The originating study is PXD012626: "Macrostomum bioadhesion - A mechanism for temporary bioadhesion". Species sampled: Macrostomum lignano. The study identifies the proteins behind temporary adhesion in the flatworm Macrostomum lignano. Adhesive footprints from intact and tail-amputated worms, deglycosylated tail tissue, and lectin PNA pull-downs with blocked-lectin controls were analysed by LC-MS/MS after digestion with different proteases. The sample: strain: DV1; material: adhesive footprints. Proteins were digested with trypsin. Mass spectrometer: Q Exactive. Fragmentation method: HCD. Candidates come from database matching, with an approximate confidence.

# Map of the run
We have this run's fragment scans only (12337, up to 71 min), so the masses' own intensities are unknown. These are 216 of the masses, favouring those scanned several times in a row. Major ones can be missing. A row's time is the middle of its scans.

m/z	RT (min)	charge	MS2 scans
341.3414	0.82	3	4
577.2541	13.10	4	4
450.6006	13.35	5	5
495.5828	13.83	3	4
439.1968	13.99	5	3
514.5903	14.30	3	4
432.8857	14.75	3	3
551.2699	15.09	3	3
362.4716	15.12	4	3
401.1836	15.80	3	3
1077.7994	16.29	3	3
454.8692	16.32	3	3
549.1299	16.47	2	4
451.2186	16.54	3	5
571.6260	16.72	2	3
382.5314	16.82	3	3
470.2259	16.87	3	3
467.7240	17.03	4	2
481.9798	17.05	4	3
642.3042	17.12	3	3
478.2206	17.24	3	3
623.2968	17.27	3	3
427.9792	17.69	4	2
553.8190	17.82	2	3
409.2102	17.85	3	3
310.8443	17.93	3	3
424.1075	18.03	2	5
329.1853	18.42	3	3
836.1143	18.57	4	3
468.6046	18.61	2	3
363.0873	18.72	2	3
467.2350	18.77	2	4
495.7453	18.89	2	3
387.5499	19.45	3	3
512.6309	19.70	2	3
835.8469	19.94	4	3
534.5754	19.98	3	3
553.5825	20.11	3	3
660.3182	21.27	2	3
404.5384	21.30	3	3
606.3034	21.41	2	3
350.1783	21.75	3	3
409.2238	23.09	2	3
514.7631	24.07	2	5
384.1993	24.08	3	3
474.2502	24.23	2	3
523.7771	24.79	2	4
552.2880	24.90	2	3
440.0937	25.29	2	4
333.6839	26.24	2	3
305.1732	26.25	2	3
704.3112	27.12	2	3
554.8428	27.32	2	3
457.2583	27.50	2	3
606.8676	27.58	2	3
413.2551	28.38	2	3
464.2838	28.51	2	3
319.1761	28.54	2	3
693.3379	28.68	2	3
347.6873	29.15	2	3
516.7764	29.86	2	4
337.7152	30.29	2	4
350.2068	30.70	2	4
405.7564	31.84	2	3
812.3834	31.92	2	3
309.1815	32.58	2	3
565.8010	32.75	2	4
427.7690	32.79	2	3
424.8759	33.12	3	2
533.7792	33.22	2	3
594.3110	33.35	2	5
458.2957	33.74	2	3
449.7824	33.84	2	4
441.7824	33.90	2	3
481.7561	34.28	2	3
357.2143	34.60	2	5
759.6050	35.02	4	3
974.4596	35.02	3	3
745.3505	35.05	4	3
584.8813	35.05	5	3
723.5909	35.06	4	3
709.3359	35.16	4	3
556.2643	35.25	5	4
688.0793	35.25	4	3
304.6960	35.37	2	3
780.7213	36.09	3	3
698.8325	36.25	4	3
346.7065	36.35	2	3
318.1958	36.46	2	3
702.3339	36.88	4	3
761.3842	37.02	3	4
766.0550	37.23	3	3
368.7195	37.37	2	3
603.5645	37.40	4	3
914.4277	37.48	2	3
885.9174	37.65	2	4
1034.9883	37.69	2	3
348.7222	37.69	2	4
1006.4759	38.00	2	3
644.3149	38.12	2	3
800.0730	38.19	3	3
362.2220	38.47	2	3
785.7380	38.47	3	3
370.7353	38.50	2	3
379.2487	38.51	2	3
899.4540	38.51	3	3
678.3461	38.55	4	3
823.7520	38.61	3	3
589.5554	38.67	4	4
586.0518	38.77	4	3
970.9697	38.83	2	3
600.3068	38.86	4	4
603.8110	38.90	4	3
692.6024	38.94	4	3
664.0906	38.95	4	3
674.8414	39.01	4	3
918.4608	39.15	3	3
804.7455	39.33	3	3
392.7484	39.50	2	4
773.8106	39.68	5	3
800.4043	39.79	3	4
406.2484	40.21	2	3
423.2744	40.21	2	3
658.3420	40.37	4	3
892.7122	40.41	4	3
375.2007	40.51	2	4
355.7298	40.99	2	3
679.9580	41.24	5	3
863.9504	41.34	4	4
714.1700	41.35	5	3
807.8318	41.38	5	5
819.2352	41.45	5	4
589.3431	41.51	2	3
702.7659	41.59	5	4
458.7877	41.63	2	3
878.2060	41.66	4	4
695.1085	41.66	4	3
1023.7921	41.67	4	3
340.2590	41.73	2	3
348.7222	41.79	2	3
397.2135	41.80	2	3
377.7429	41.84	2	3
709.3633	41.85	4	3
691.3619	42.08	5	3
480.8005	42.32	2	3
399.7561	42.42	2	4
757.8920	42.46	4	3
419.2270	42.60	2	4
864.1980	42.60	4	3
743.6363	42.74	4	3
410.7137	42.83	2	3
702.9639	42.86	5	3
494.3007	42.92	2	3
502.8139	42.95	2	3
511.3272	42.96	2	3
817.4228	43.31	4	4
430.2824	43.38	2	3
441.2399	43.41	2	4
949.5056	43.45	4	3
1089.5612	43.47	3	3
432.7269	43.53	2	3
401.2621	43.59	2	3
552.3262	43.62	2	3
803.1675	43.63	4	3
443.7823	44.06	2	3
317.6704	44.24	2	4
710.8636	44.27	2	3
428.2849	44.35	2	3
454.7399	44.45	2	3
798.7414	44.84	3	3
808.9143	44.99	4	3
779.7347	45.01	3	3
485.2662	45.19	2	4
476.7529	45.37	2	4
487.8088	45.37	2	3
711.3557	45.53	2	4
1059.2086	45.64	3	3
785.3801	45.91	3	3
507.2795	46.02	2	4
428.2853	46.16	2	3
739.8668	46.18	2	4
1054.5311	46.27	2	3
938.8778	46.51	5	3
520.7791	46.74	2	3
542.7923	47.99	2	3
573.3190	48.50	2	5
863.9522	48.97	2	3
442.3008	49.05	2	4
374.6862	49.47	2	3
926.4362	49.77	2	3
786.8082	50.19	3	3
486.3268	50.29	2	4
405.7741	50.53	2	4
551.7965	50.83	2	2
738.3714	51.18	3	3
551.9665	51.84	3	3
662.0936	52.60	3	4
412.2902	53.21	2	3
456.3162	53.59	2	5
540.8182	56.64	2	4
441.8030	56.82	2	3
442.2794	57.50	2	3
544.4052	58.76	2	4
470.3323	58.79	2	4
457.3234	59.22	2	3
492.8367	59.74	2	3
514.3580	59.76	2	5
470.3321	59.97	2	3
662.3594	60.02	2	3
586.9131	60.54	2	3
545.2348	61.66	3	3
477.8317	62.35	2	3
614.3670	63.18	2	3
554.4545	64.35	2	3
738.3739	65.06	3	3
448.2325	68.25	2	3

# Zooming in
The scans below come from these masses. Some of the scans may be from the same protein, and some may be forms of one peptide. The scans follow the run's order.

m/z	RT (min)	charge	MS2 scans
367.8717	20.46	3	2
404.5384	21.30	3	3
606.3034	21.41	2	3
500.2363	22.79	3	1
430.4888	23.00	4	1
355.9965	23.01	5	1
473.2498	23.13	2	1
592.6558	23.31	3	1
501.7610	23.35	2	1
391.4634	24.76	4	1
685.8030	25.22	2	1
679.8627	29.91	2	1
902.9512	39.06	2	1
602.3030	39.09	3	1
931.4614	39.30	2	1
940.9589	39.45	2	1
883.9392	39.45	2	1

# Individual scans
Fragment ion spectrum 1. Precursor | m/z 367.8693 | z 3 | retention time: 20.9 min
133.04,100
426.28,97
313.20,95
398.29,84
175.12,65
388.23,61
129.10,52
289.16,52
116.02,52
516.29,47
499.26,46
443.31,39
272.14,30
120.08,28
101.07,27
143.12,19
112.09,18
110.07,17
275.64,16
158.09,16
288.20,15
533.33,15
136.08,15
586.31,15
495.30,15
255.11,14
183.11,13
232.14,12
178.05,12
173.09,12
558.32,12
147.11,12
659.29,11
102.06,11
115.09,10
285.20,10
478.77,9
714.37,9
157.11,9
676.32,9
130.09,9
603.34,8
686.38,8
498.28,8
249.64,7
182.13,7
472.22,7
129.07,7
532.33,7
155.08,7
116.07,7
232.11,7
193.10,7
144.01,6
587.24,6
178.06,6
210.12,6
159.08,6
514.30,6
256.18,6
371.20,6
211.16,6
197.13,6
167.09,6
Top candidate: RVGLC[+57.0215]QVNR
Confidence: 99%
Source protein: Vitellogenin domain-containing protein (A0A1I8JCU4)
Fragment assignments: 175.12 = y1, 289.16 = y2, 388.23 = y3, 516.29 = y4, 676.32 = y5, 256.18 = b2, 313.20 = b3, 426.28 = b4, 586.31 = b5, 714.37 = b6, 157.11 = y1-H2O, 158.09 = y1-NH3, 272.14 = y2-NH3, 371.20 = y3-NH3, 498.28 = y4-H2O, 499.26 = y4-NH3, 659.29 = y5-NH3, 120.08 = b2-NH3²⁺, 285.20 = a3, 398.29 = a4, 558.32 = a5, 686.38 = a6, 101.07 = Imm-Q, 112.09 = Imm-R-NH3, 133.04 = Imm-C(cam)

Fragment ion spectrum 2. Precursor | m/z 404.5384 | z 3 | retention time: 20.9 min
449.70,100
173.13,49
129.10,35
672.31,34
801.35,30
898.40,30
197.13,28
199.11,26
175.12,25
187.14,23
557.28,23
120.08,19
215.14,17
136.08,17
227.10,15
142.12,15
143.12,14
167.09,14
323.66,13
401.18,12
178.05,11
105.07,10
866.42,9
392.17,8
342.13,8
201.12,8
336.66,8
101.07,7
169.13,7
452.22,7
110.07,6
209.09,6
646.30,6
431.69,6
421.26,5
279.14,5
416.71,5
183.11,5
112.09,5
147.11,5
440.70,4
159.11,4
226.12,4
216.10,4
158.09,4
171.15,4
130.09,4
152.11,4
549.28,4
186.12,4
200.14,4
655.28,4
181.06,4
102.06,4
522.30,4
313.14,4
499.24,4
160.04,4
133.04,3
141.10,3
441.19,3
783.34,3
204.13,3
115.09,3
Top candidate: ITVPEDSTH[+57.0215]R
Confidence: 70%
Source protein: Vitellogenin domain-containing protein (A0A1I8JCU4), if the peptide is right
Fragment assignments: 175.12 = y1, 557.28 = y4, 279.14 = y4²⁺, 672.31 = y5, 336.66 = y5²⁺, 801.35 = y6, 401.18 = y6²⁺, 898.40 = y7, 449.70 = y7²⁺, 499.24 = y8²⁺, 215.14 = b2, 158.09 = y1-NH3, 655.28 = y5-NH3, 783.34 = y6-H2O, 392.17 = y6-H2O²⁺, 440.70 = y7-H2O²⁺, 441.19 = y7-NH3²⁺, 197.13 = b2-H2O, 187.14 = a2, 173.13 = int TV-CO, 183.11 = int TV-H2O, 199.11 = int PE-CO, 201.12 = int TV, 209.09 = int PE-H2O, 227.10 = int PE, 342.13 = int PED, 102.06 = Imm-E, 110.07 = Imm-H, 112.09 = Imm-R-NH3

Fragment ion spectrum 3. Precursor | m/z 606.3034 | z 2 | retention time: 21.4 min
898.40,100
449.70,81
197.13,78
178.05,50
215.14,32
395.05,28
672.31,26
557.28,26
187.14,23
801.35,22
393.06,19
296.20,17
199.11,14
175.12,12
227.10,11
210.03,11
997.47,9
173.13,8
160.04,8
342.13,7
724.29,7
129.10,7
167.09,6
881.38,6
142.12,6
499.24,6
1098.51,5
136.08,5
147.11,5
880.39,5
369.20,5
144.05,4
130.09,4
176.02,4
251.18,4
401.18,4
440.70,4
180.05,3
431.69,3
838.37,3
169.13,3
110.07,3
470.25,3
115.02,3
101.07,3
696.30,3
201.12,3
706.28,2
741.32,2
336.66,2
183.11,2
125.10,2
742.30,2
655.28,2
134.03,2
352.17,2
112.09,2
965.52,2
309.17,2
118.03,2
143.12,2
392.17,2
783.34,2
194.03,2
Top candidate: ITVPEDSTH[+57.0215]R
Confidence: 90%
Source protein: Vitellogenin domain-containing protein (A0A1I8JCU4)
Fragment assignments: 175.12 = y1, 369.20 = y2, 470.25 = y3, 557.28 = y4, 672.31 = y5, 336.66 = y5²⁺, 801.35 = y6, 401.18 = y6²⁺, 898.40 = y7, 449.70 = y7²⁺, 997.47 = y8, 499.24 = y8²⁺, 1098.51 = y9, 215.14 = b2, 352.17 = y2-NH3, 655.28 = y5-NH3, 783.34 = y6-H2O, 392.17 = y6-H2O²⁺, 880.39 = y7-H2O, 881.38 = y7-NH3, 440.70 = y7-H2O²⁺, 197.13 = b2-H2O, 296.20 = b3-H2O, 187.14 = a2, 173.13 = int TV-CO, 183.11 = int TV-H2O, 199.11 = int PE-CO, 201.12 = int TV, 227.10 = int PE, 342.13 = int PED, 724.29 = int PEDSTH[+57.0215], 110.07 = Imm-H, 112.09 = Imm-R-NH3

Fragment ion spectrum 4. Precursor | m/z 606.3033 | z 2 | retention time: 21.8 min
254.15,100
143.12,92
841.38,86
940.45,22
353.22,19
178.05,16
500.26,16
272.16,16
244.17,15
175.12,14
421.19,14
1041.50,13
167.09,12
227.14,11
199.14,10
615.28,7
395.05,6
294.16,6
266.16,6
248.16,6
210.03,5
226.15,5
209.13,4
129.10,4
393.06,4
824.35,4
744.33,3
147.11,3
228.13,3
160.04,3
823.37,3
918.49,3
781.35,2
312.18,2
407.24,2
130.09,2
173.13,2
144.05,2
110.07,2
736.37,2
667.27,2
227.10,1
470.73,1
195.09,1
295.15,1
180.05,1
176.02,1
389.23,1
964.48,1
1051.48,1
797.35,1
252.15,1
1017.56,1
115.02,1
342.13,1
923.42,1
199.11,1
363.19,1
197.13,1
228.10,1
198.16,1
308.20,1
Top candidate: unidentified

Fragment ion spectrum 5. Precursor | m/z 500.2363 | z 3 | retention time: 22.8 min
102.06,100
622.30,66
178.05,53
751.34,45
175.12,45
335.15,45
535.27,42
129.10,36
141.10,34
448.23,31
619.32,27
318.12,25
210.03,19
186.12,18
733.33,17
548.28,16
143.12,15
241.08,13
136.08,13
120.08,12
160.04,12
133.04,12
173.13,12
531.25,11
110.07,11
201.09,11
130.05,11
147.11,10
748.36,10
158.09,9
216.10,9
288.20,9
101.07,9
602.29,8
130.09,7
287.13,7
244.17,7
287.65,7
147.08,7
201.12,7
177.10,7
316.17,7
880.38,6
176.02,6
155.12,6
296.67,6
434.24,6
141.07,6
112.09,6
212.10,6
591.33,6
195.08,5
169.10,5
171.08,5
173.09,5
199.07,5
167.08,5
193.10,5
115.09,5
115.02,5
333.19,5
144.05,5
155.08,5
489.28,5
Top candidate: [+57.0215]-KFTNAEESSIC[+57.0215]R
Confidence: 90%
Source protein: Vitellogenin domain-containing protein (A0A1I8JCU4)
Fragment assignments: 175.12 = y1, 335.15 = y2, 448.23 = y3, 535.27 = y4, 622.30 = y5, 751.34 = y6, 880.38 = y7, 186.12 = b1, 333.19 = b2, 434.24 = b3, 548.28 = b4, 619.32 = b5, 748.36 = b6, 158.09 = y1-NH3, 318.12 = y2-NH3, 733.33 = y6-H2O, 316.17 = b2-NH3, 531.25 = b4-NH3, 602.29 = b5-NH3, 591.33 = a5, 173.09 = int AE-CO, 173.13 = int SI-CO, 201.09 = int AE, 201.12 = int SI, 216.10 = int TN, 287.13 = int TNA, 102.06 = Imm-E, 112.09 = Imm-R-NH3, 120.08 = Imm-F, 133.04 = Imm-C(cam)

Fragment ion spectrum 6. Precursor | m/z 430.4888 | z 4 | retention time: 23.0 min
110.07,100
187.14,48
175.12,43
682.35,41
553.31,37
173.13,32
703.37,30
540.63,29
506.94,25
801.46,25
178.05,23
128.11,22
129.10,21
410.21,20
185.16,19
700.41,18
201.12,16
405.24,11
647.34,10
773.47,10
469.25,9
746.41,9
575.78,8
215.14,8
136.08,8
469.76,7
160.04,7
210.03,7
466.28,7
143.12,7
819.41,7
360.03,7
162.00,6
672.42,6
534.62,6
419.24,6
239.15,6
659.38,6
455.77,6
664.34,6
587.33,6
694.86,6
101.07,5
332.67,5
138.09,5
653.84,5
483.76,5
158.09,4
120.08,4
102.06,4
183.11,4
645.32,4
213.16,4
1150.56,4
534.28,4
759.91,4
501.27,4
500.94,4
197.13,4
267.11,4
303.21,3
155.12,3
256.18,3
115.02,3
Top candidate: VTIVRPYAHESYKR
Confidence: 99%
Source protein: Vitellogenin domain-containing protein (A0A1I8JCU4)
Fragment assignments: 175.12 = y1, 303.21 = y2, 466.28 = y3, 553.31 = y4, 682.35 = y5, 819.41 = y6, 410.21 = y6²⁺, 1150.56 = y9, 575.78 = y9²⁺, 653.84 = y10²⁺, 703.37 = y11²⁺, 469.25 = y11³⁺, 759.91 = y12²⁺, 506.94 = y12³⁺, 540.63 = y13³⁺, 201.12 = b2, 158.09 = y1-NH3, 664.34 = y5-H2O, 332.67 = y5-H2O²⁺, 645.32 = y10-NH3²⁺, 694.86 = y11-NH3²⁺, 183.11 = b2-H2O, 173.13 = a2, 185.16 = int IV-CO, 187.14 = int TI-CO, 197.13 = int TI-H2O, 213.16 = int IV, 215.14 = int TI, 256.18 = int VR, 267.11 = int HE, 102.06 = Imm-E, 110.07 = Imm-H, 136.08 = Imm-Y

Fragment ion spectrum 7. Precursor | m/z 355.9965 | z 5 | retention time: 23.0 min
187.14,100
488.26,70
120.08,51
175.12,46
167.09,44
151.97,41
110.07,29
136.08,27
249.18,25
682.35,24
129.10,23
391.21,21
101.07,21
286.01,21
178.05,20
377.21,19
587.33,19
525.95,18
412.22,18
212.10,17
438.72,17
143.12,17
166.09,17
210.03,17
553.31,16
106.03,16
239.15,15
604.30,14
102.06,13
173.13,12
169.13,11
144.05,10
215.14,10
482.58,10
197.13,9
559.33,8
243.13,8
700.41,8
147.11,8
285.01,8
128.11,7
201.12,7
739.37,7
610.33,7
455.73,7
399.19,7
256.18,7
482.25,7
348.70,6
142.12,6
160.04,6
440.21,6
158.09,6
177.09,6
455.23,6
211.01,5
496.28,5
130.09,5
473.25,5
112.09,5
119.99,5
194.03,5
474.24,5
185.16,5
Against scan 6, this peptide measures about 57.02 Da heavier. Shared peaks include that scan's b2, y1, y4 and y5. Shifted by that mass, divided by the ion's charge: scan 6's y6²⁺ to 438.72, y9²⁺ to 604.30, y11³⁺ to 488.26, y12³⁺ to 525.95.
Top candidate: VTIVRPYAH[+57.0215]ESYKR
Confidence: 55%
Competing matches: VTIVRPYAHE[+57.0215]SYKR (prob. 10%); VTIVRPYAHESYK[+57.0215]R (prob. 5%)
Too few site-determining ions to place the modification firmly.
Source protein: Vitellogenin domain-containing protein (A0A1I8JCU4), if the peptide is right
Fragment assignments (first sequence): 175.12 = y1, 553.31 = y4, 682.35 = y5, 438.72 = y6²⁺, 474.24 = y7²⁺, 604.30 = y9²⁺, 455.23 = y10³⁺, 488.26 = y11³⁺, 525.95 = y12³⁺, 201.12 = b2, 158.09 = y1-NH3, 173.13 = a2, 102.06 = Imm-E, 110.07 = Imm-H, 112.09 = Imm-R-NH3, 136.08 = Imm-Y

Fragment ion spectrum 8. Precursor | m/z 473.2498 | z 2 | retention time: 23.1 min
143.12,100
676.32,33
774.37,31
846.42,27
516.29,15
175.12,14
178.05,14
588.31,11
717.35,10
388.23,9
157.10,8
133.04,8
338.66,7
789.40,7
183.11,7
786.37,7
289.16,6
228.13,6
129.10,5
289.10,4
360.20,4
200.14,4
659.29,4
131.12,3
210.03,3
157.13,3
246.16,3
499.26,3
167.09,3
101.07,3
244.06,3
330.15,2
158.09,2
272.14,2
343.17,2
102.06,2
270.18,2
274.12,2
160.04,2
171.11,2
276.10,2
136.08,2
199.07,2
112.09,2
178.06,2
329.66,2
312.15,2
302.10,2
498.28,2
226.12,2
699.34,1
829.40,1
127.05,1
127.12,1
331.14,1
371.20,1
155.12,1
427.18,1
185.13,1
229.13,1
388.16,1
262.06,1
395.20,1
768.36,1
Compared with scan 1, the neutral mass is about 156.10 Da lighter. Recurring here: that scan's y1, y2, y3, y4 and y5. Shifted by that mass: that scan's b3 to 157.10 (b2 here), b4 to 270.18 (b3 here).
Top candidate: VGLC[+57.0215]QVNR
Confidence: 99%
Source protein: Vitellogenin domain-containing protein (A0A1I8JCU4)
Fragment assignments: 175.12 = y1, 289.16 = y2, 388.23 = y3, 516.29 = y4, 676.32 = y5, 338.66 = y5²⁺, 789.40 = y6, 395.20 = y6²⁺, 846.42 = y7, 157.10 = b2, 270.18 = b3, 158.09 = y1-NH3, 272.14 = y2-NH3, 371.20 = y3-NH3, 498.28 = y4-H2O, 499.26 = y4-NH3, 659.29 = y5-NH3, 330.15 = y5-NH3²⁺, 829.40 = y7-NH3, 129.10 = a2, 331.14 = int GLC[+57.0215], 388.16 = int C[+57.0215]QV, 101.07 = Imm-Q, 112.09 = Imm-R-NH3, 133.04 = Imm-C(cam)

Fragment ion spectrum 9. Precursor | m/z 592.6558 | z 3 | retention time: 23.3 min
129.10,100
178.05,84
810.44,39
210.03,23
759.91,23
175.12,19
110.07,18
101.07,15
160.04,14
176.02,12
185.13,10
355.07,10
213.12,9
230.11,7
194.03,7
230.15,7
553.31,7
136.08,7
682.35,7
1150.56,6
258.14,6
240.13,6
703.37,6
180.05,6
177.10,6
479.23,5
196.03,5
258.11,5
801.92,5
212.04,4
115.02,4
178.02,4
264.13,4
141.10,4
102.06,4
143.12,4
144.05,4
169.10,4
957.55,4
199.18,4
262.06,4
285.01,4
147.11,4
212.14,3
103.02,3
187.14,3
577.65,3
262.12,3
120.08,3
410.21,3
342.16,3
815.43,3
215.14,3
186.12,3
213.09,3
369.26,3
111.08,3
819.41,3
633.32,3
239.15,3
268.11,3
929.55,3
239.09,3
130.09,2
Compared with scan 6, this peptide measures about 57.02 Da heavier. The peaks in common include scan 6's y1, y4, y5, y6, y6²⁺, y9, y11²⁺ and y12²⁺. Shifted by that mass: that scan's b2 to 258.14.
Top candidate: [+57.0215]-VTIVRPYAHESYKR
Confidence: 85%
Source protein: Vitellogenin domain-containing protein (A0A1I8JCU4)
Fragment assignments: 175.12 = y1, 553.31 = y4, 682.35 = y5, 819.41 = y6, 410.21 = y6²⁺, 1150.56 = y9, 703.37 = y11²⁺, 759.91 = y12²⁺, 810.44 = y13²⁺, 258.14 = b2, 957.55 = b8, 801.92 = y13-NH3²⁺, 240.13 = b2-H2O, 129.10 = a1, 230.15 = a2, 929.55 = a8, 187.14 = int TI-CO, 215.14 = int TI, 369.26 = int IVR, 102.06 = Imm-E, 110.07 = Imm-H, 136.08 = Imm-Y

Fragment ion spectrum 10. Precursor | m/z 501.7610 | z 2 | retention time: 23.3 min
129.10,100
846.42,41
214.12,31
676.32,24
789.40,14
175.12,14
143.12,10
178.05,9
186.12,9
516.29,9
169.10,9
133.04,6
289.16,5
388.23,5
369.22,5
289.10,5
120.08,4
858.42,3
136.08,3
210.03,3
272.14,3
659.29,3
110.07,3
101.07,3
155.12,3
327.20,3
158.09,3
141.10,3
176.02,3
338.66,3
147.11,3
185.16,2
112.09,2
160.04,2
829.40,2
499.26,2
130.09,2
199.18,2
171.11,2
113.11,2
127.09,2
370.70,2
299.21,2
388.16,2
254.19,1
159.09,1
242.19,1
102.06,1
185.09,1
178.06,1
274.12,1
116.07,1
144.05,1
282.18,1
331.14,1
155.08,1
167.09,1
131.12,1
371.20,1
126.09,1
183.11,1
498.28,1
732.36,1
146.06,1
Compared with scan 8, the neutral mass is about 57.02 Da heavier. Recurring here: that scan's y1, y2, y3, y4, y5, y5²⁺, y6 and y7. Shifted by that mass: that scan's b2 to 214.12, b3 to 327.20.
Top candidate: [+57.0215]-VGLC[+57.0215]QVNR
Confidence: 85%
Source protein: Vitellogenin domain-containing protein (A0A1I8JCU4)
Fragment assignments: 175.12 = y1, 289.16 = y2, 388.23 = y3, 516.29 = y4, 676.32 = y5, 338.66 = y5²⁺, 789.40 = y6, 846.42 = y7, 214.12 = b2, 327.20 = b3, 158.09 = y1-NH3, 272.14 = y2-NH3, 371.20 = y3-NH3, 498.28 = y4-H2O, 499.26 = y4-NH3, 659.29 = y5-NH3, 829.40 = y7-NH3, 129.10 = a1, 186.12 = a2, 299.21 = a3, 143.12 = int GL-CO, 171.11 = int GL, 274.12 = int LC[+57.0215], 289.10 = int C[+57.0215]Q, 331.14 = int GLC[+57.0215], 388.16 = int C[+57.0215]QV, 101.07 = Imm-Q, 112.09 = Imm-R-NH3, 133.04 = Imm-C(cam)

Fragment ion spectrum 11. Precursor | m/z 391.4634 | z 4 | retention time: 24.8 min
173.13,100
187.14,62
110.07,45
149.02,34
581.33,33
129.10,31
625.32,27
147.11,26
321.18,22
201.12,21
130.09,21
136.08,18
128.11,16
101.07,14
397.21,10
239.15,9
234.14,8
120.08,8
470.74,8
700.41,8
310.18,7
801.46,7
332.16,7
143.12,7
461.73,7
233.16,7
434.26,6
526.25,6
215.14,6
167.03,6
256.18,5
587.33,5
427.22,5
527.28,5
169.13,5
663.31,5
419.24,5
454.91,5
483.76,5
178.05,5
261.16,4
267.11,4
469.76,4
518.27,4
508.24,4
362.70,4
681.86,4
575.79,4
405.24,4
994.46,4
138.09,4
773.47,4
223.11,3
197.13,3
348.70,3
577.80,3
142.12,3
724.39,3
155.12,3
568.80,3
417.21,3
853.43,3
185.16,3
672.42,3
Compared with scan 6, the neutral mass is about 156.10 Da lighter. The peaks in common include scan 6's b2. Shifted by that mass: that scan's y2 to 147.11 (y1 here), y3 to 310.18 (y2 here), y4 to 397.21 (y3 here), y5 to 526.25 (y4 here), y6 to 663.31 (y5 here).
Top candidate: VTIVRPYAHESYK
Confidence: 99%
Source protein: Vitellogenin domain-containing protein (A0A1I8JCU4)
Fragment assignments: 147.11 = y1, 310.18 = y2, 397.21 = y3, 526.25 = y4, 663.31 = y5, 332.16 = y5²⁺, 994.46 = y8, 575.79 = y9²⁺, 625.32 = y10²⁺, 417.21 = y10³⁺, 681.86 = y11²⁺, 454.91 = y11³⁺, 201.12 = b2, 129.10 = y1-H2O, 130.09 = y1-NH3, 508.24 = y4-H2O, 173.13 = a2, 187.14 = int TI-CO, 197.13 = int TI-H2O, 215.14 = int TI, 256.18 = int VR, 267.11 = int HE, 110.07 = Imm-H, 136.08 = Imm-Y

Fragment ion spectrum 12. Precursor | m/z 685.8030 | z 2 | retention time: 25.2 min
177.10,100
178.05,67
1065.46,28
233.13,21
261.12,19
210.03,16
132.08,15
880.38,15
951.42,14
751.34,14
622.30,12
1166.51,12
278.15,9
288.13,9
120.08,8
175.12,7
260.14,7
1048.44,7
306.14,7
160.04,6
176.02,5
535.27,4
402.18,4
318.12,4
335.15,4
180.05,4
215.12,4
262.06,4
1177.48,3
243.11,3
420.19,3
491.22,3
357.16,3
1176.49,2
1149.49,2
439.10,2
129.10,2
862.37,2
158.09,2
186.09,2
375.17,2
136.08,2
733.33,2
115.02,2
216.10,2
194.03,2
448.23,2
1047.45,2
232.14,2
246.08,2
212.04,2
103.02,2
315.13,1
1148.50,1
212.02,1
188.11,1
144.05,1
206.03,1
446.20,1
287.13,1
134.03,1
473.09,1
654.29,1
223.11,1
Relative to scan 5, the neutral mass is about 128.10 Da lighter. Recurring here: that scan's y1, y2, y3, y4, y5, y6 and y7. Shifted by that mass: scan 5's b3 to 306.14 (b2 here), b4 to 420.19 (b3 here), b5 to 491.22 (b4 here).
Top candidate: [+57.0215]-FTNAEESSIC[+57.0215]R
Confidence: 85%
Source protein: Vitellogenin domain-containing protein (A0A1I8JCU4)
Fragment assignments: 175.12 = y1, 335.15 = y2, 448.23 = y3, 535.27 = y4, 622.30 = y5, 751.34 = y6, 880.38 = y7, 951.42 = y8, 1065.46 = y9, 1166.51 = y10, 306.14 = b2, 420.19 = b3, 491.22 = b4, 158.09 = y1-NH3, 318.12 = y2-NH3, 733.33 = y6-H2O, 862.37 = y7-H2O, 1047.45 = y9-H2O, 1048.44 = y9-NH3, 1148.50 = y10-H2O, 1149.49 = y10-NH3, 288.13 = b2-H2O, 402.18 = b3-H2O, 177.10 = a1, 278.15 = a2, 186.09 = int NA, 216.10 = int TN, 287.13 = int TNA, 315.13 = int NAE, 120.08 = Imm-F

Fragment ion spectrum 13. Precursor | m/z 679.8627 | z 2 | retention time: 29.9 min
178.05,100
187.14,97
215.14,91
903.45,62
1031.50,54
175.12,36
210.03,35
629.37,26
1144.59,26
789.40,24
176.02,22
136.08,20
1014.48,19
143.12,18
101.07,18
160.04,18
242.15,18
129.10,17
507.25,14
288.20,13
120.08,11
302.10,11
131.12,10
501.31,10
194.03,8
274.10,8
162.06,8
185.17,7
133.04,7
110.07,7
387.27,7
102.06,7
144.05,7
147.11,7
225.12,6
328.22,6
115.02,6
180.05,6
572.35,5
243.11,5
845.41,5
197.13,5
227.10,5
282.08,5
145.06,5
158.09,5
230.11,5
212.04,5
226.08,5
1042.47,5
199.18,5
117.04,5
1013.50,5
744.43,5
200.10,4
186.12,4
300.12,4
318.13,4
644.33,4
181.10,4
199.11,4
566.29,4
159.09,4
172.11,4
Top candidate: TLIQNC[+57.0215]GANVIR
Confidence: 99%
Source protein: Uncharacterized protein (BOX15_Mlig012959g1, A0A267G1D9)
Fragment assignments: 175.12 = y1, 288.20 = y2, 387.27 = y3, 501.31 = y4, 572.35 = y5, 629.37 = y6, 789.40 = y7, 903.45 = y8, 1031.50 = y9, 1144.59 = y10, 215.14 = b2, 328.22 = b3, 158.09 = y1-NH3, 1014.48 = y9-NH3, 197.13 = b2-H2O, 187.14 = a2, 242.15 = int IQ, 243.11 = int QN, 101.07 = Imm-Q, 133.04 = Imm-C(cam)

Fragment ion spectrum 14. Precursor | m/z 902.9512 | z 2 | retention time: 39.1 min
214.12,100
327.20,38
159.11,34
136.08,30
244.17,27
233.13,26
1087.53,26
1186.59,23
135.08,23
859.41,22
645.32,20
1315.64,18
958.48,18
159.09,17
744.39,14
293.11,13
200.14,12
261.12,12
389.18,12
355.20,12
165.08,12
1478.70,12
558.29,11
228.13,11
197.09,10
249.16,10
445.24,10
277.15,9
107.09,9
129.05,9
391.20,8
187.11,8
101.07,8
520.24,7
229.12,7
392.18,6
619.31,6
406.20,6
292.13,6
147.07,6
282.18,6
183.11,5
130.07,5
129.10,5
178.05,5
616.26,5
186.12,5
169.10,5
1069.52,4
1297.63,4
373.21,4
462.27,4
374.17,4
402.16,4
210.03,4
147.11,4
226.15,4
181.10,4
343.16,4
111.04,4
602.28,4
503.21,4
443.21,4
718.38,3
Top candidate: VNLYEVEVDVSGQEPK
Confidence: 99%
Source protein: Vitellogenin domain-containing protein (A0A1I8JCU4)
Fragment assignments: 147.11 = y1, 244.17 = y2, 373.21 = y3, 558.29 = y5, 645.32 = y6, 744.39 = y7, 859.41 = y8, 958.48 = y9, 1087.53 = y10, 1186.59 = y11, 1315.64 = y12, 1478.70 = y13, 214.12 = b2, 327.20 = b3, 619.31 = b5, 718.38 = b6, 129.10 = y1-H2O, 226.15 = y2-H2O, 355.20 = y3-H2O, 1069.52 = y10-H2O, 1297.63 = y12-H2O, 197.09 = b2-NH3, 602.28 = b5-NH3, 186.12 = a2, 159.11 = int VS-CO, 169.10 = int VS-H2O, 187.11 = int VS, 200.14 = int NL-CO, 228.13 = int NL, 229.12 = int EV, 249.16 = int LY-CO, 277.15 = int LY, 293.11 = int YE, 374.17 = int YEV-H2O, 391.20 = int NLY, 392.18 = int YEV, 402.16 = int SGQE, 406.20 = int LYE, 443.21 = int VEVD, 520.24 = int NLYE, 101.07 = Imm-Q, 136.08 = Imm-Y

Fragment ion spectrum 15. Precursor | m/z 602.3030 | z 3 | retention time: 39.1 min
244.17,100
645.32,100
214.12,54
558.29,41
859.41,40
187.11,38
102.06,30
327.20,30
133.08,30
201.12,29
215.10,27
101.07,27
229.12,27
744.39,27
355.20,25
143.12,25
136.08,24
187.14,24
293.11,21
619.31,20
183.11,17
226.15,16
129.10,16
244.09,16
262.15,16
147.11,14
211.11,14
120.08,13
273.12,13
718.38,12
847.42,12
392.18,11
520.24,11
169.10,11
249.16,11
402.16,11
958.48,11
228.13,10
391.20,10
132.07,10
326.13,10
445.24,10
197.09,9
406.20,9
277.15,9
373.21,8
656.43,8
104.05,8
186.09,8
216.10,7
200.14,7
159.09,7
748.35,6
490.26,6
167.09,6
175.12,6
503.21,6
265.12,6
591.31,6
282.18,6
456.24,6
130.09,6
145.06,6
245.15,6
Same neutral mass as scan 14, in a different charge state and at about the same time. Recurring here: that scan's y1, y2, y3, y5, y6, y7, y8 and y9.
Top candidate: VNLYEVEVDVSGQEPK
Confidence: 99%
Source protein: Vitellogenin domain-containing protein (A0A1I8JCU4)
Fragment assignments: 147.11 = y1, 244.17 = y2, 373.21 = y3, 187.11 = y3²⁺, 558.29 = y5, 645.32 = y6, 744.39 = y7, 859.41 = y8, 958.48 = y9, 214.12 = b2, 327.20 = b3, 490.26 = b4, 619.31 = b5, 718.38 = b6, 847.42 = b7, 129.10 = y1-H2O, 130.09 = y1-NH3, 226.15 = y2-H2O, 355.20 = y3-H2O, 197.09 = b2-NH3, 591.31 = a5, 145.06 = int SG, 186.09 = int GQ, 200.14 = int NL-CO, 201.12 = int EV-CO, 211.11 = int EV-H2O, 215.10 = int VD, 228.13 = int NL, 229.12 = int EV, 249.16 = int LY-CO, 265.12 = int YE-CO, 273.12 = int SGQ, 277.15 = int LY, 293.11 = int YE, 391.20 = int NLY, 392.18 = int YEV, 402.16 = int SGQE, 406.20 = int LYE, 520.24 = int NLYE, 101.07 = Imm-Q, 102.06 = Imm-E, 136.08 = Imm-Y

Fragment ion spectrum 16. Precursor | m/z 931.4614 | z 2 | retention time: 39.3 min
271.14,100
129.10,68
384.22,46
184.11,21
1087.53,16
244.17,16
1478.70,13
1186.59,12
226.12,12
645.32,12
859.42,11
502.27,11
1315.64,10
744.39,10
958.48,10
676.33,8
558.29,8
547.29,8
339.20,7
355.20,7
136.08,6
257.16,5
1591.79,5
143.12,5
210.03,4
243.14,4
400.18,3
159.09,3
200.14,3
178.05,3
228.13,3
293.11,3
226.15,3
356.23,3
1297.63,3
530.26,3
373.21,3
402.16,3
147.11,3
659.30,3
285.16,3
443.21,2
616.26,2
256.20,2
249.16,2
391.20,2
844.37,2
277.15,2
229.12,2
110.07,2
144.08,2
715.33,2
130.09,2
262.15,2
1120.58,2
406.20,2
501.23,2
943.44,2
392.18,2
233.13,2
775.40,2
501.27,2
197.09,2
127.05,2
Compared with scan 14, the neutral mass is about 57.02 Da heavier. Recurring here: that scan's y6, y7, y8, y9, y10, y11, y12 and y13. Shifted by that mass: scan 14's b2 to 271.14, b3 to 384.22, b5 to 676.33, b6 to 775.40.
Top candidate: [+57.0215]-VNLYEVEVDVSGQEPK
Confidence: 65%
Source protein: Vitellogenin domain-containing protein (A0A1I8JCU4), if the peptide is right
Fragment assignments: 147.11 = y1, 244.17 = y2, 373.21 = y3, 501.27 = y4, 558.29 = y5, 645.32 = y6, 744.39 = y7, 859.42 = y8, 958.48 = y9, 1087.53 = y10, 1186.59 = y11, 1315.64 = y12, 1478.70 = y13, 1591.79 = y14, 271.14 = b2, 384.22 = b3, 547.29 = b4, 676.33 = b5, 775.40 = b6, 130.09 = y1-NH3, 226.15 = y2-H2O, 355.20 = y3-H2O, 1297.63 = y12-H2O, 530.26 = b4-NH3, 659.30 = b5-NH3, 129.10 = a1, 243.14 = a2, 356.23 = a3, 200.14 = int NL-CO, 228.13 = int NL, 229.12 = int EV, 249.16 = int LY-CO, 277.15 = int LY, 293.11 = int YE, 391.20 = int NLY, 392.18 = int YEV, 402.16 = int SGQE, 406.20 = int LYE, 443.21 = int VEVD, 136.08 = Imm-Y

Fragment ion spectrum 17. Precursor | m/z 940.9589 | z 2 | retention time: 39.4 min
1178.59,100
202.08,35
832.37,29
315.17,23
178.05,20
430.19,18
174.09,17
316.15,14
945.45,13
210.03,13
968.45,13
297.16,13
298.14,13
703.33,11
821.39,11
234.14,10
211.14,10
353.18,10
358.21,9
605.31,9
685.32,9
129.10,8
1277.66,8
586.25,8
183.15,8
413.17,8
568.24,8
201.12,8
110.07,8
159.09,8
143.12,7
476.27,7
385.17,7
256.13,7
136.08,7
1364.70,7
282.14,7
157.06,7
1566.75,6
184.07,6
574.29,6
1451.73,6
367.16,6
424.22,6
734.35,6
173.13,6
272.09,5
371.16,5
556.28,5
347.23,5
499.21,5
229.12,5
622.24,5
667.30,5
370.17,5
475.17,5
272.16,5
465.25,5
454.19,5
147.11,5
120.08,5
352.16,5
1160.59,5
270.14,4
Top candidate: NSLDSSVPIFSEEEISK
Confidence: 99%
Source protein: Vitellogenin domain-containing protein (A0A1I8JCU4)
Fragment assignments: 147.11 = y1, 234.14 = y2, 347.23 = y3, 476.27 = y4, 605.31 = y5, 734.35 = y6, 821.39 = y7, 968.45 = y8, 1178.59 = y10, 1277.66 = y11, 1364.70 = y12, 1451.73 = y13, 1566.75 = y14, 202.08 = b2, 315.17 = b3, 430.19 = b4, 703.33 = b7, 129.10 = y1-H2O, 1160.59 = y10-H2O, 184.07 = b2-H2O, 297.16 = b3-H2O, 298.14 = b3-NH3, 413.17 = b4-NH3, 499.21 = b5-H2O, 586.25 = b6-H2O, 685.32 = b7-H2O, 174.09 = a2, 173.13 = int SL-CO, 183.15 = int PI-CO, 201.12 = int SL, 211.14 = int PI, 229.12 = int LD, 316.15 = int SLD, 358.21 = int PIF, 475.17 = int SEEE, 574.29 = int PIFSE, 120.08 = Imm-F

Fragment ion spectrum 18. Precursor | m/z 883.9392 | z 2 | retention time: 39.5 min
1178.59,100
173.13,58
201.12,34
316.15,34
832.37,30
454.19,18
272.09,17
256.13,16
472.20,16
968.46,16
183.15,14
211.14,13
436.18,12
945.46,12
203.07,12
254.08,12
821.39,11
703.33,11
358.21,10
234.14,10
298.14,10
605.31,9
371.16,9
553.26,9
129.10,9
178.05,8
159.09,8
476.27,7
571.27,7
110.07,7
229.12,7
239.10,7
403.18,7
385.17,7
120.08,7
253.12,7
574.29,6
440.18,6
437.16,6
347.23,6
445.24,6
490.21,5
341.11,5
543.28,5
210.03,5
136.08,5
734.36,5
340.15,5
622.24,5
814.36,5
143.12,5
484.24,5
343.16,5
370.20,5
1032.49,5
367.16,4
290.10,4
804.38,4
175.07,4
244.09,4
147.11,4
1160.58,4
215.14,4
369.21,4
Relative to scan 17, the neutral mass is about 114.04 Da lighter. Recurring here: that scan's y2, y3, y4, y5, y6, y7, y8 and y10. Moved by the same mass: scan 17's b3 to 201.12 (b2 here), b4 to 316.15 (b3 here).
Top candidate: SLDSSVPIFSEEEISK
Confidence: 99%
Source protein: Vitellogenin domain-containing protein (A0A1I8JCU4)
Fragment assignments: 147.11 = y1, 234.14 = y2, 347.23 = y3, 476.27 = y4, 605.31 = y5, 734.36 = y6, 821.39 = y7, 968.46 = y8, 1178.59 = y10, 201.12 = b2, 316.15 = b3, 403.18 = b4, 490.21 = b5, 129.10 = y1-H2O, 1160.58 = y10-H2O, 298.14 = b3-H2O, 385.17 = b4-H2O, 472.20 = b5-H2O, 571.27 = b6-H2O, 173.13 = a2, 175.07 = int SS, 183.15 = int PI-CO, 203.07 = int DS, 211.14 = int PI, 229.12 = int LD, 272.09 = int DSS-H2O, 290.10 = int DSS, 358.21 = int PIF, 445.24 = int PIFS, 574.29 = int PIFSE, 703.33 = int PIFSEE, 120.08 = Imm-F

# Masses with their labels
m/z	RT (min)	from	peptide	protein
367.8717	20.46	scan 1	RVGLC[+57.0215]QVNR	Vitellogenin domain-containing protein (A0A1I8JCU4)
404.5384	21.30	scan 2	ITVPEDSTH[+57.0215]R (uncertain)	Vitellogenin domain-containing protein (A0A1I8JCU4), if the peptide is right
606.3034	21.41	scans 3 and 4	ITVPEDSTH[+57.0215]R	Vitellogenin domain-containing protein (A0A1I8JCU4)
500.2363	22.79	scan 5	[+57.0215]-KFTNAEESSIC[+57.0215]R	Vitellogenin domain-containing protein (A0A1I8JCU4)
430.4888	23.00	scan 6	VTIVRPYAHESYKR	Vitellogenin domain-containing protein (A0A1I8JCU4)
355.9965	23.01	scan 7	VTIVRPYAH[+57.0215]ESYKR (uncertain)	Vitellogenin domain-containing protein (A0A1I8JCU4), if the peptide is right
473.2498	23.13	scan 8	VGLC[+57.0215]QVNR	Vitellogenin domain-containing protein (A0A1I8JCU4)
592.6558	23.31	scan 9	[+57.0215]-VTIVRPYAHESYKR	Vitellogenin domain-containing protein (A0A1I8JCU4)
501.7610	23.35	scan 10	[+57.0215]-VGLC[+57.0215]QVNR	Vitellogenin domain-containing protein (A0A1I8JCU4)
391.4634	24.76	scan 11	VTIVRPYAHESYK	Vitellogenin domain-containing protein (A0A1I8JCU4)
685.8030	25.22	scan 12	[+57.0215]-FTNAEESSIC[+57.0215]R	Vitellogenin domain-containing protein (A0A1I8JCU4)
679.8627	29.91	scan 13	TLIQNC[+57.0215]GANVIR	Uncharacterized protein (A0A267G1D9)
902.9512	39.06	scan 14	VNLYEVEVDVSGQEPK	Vitellogenin domain-containing protein (A0A1I8JCU4)
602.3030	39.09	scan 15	VNLYEVEVDVSGQEPK	Vitellogenin domain-containing protein (A0A1I8JCU4)
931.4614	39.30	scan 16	[+57.0215]-VNLYEVEVDVSGQEPK (uncertain)	Vitellogenin domain-containing protein (A0A1I8JCU4), if the peptide is right
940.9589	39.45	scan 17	NSLDSSVPIFSEEEISK	Vitellogenin domain-containing protein (A0A1I8JCU4)
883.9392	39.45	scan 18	SLDSSVPIFSEEEISK	Vitellogenin domain-containing protein (A0A1I8JCU4)

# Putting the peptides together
- Scans 1, 3, 5, 6, 8, 9, 10, 11, 12, 14, 15, 17 and 18: 10 peptides of Vitellogenin domain-containing protein (A0A1I8JCU4). These scans cover residues 1831-1842, 1935-1944, 1985-2022 and 2046-2062 of its 2081 residues. Scans 2, 7 and 16 may belong here too.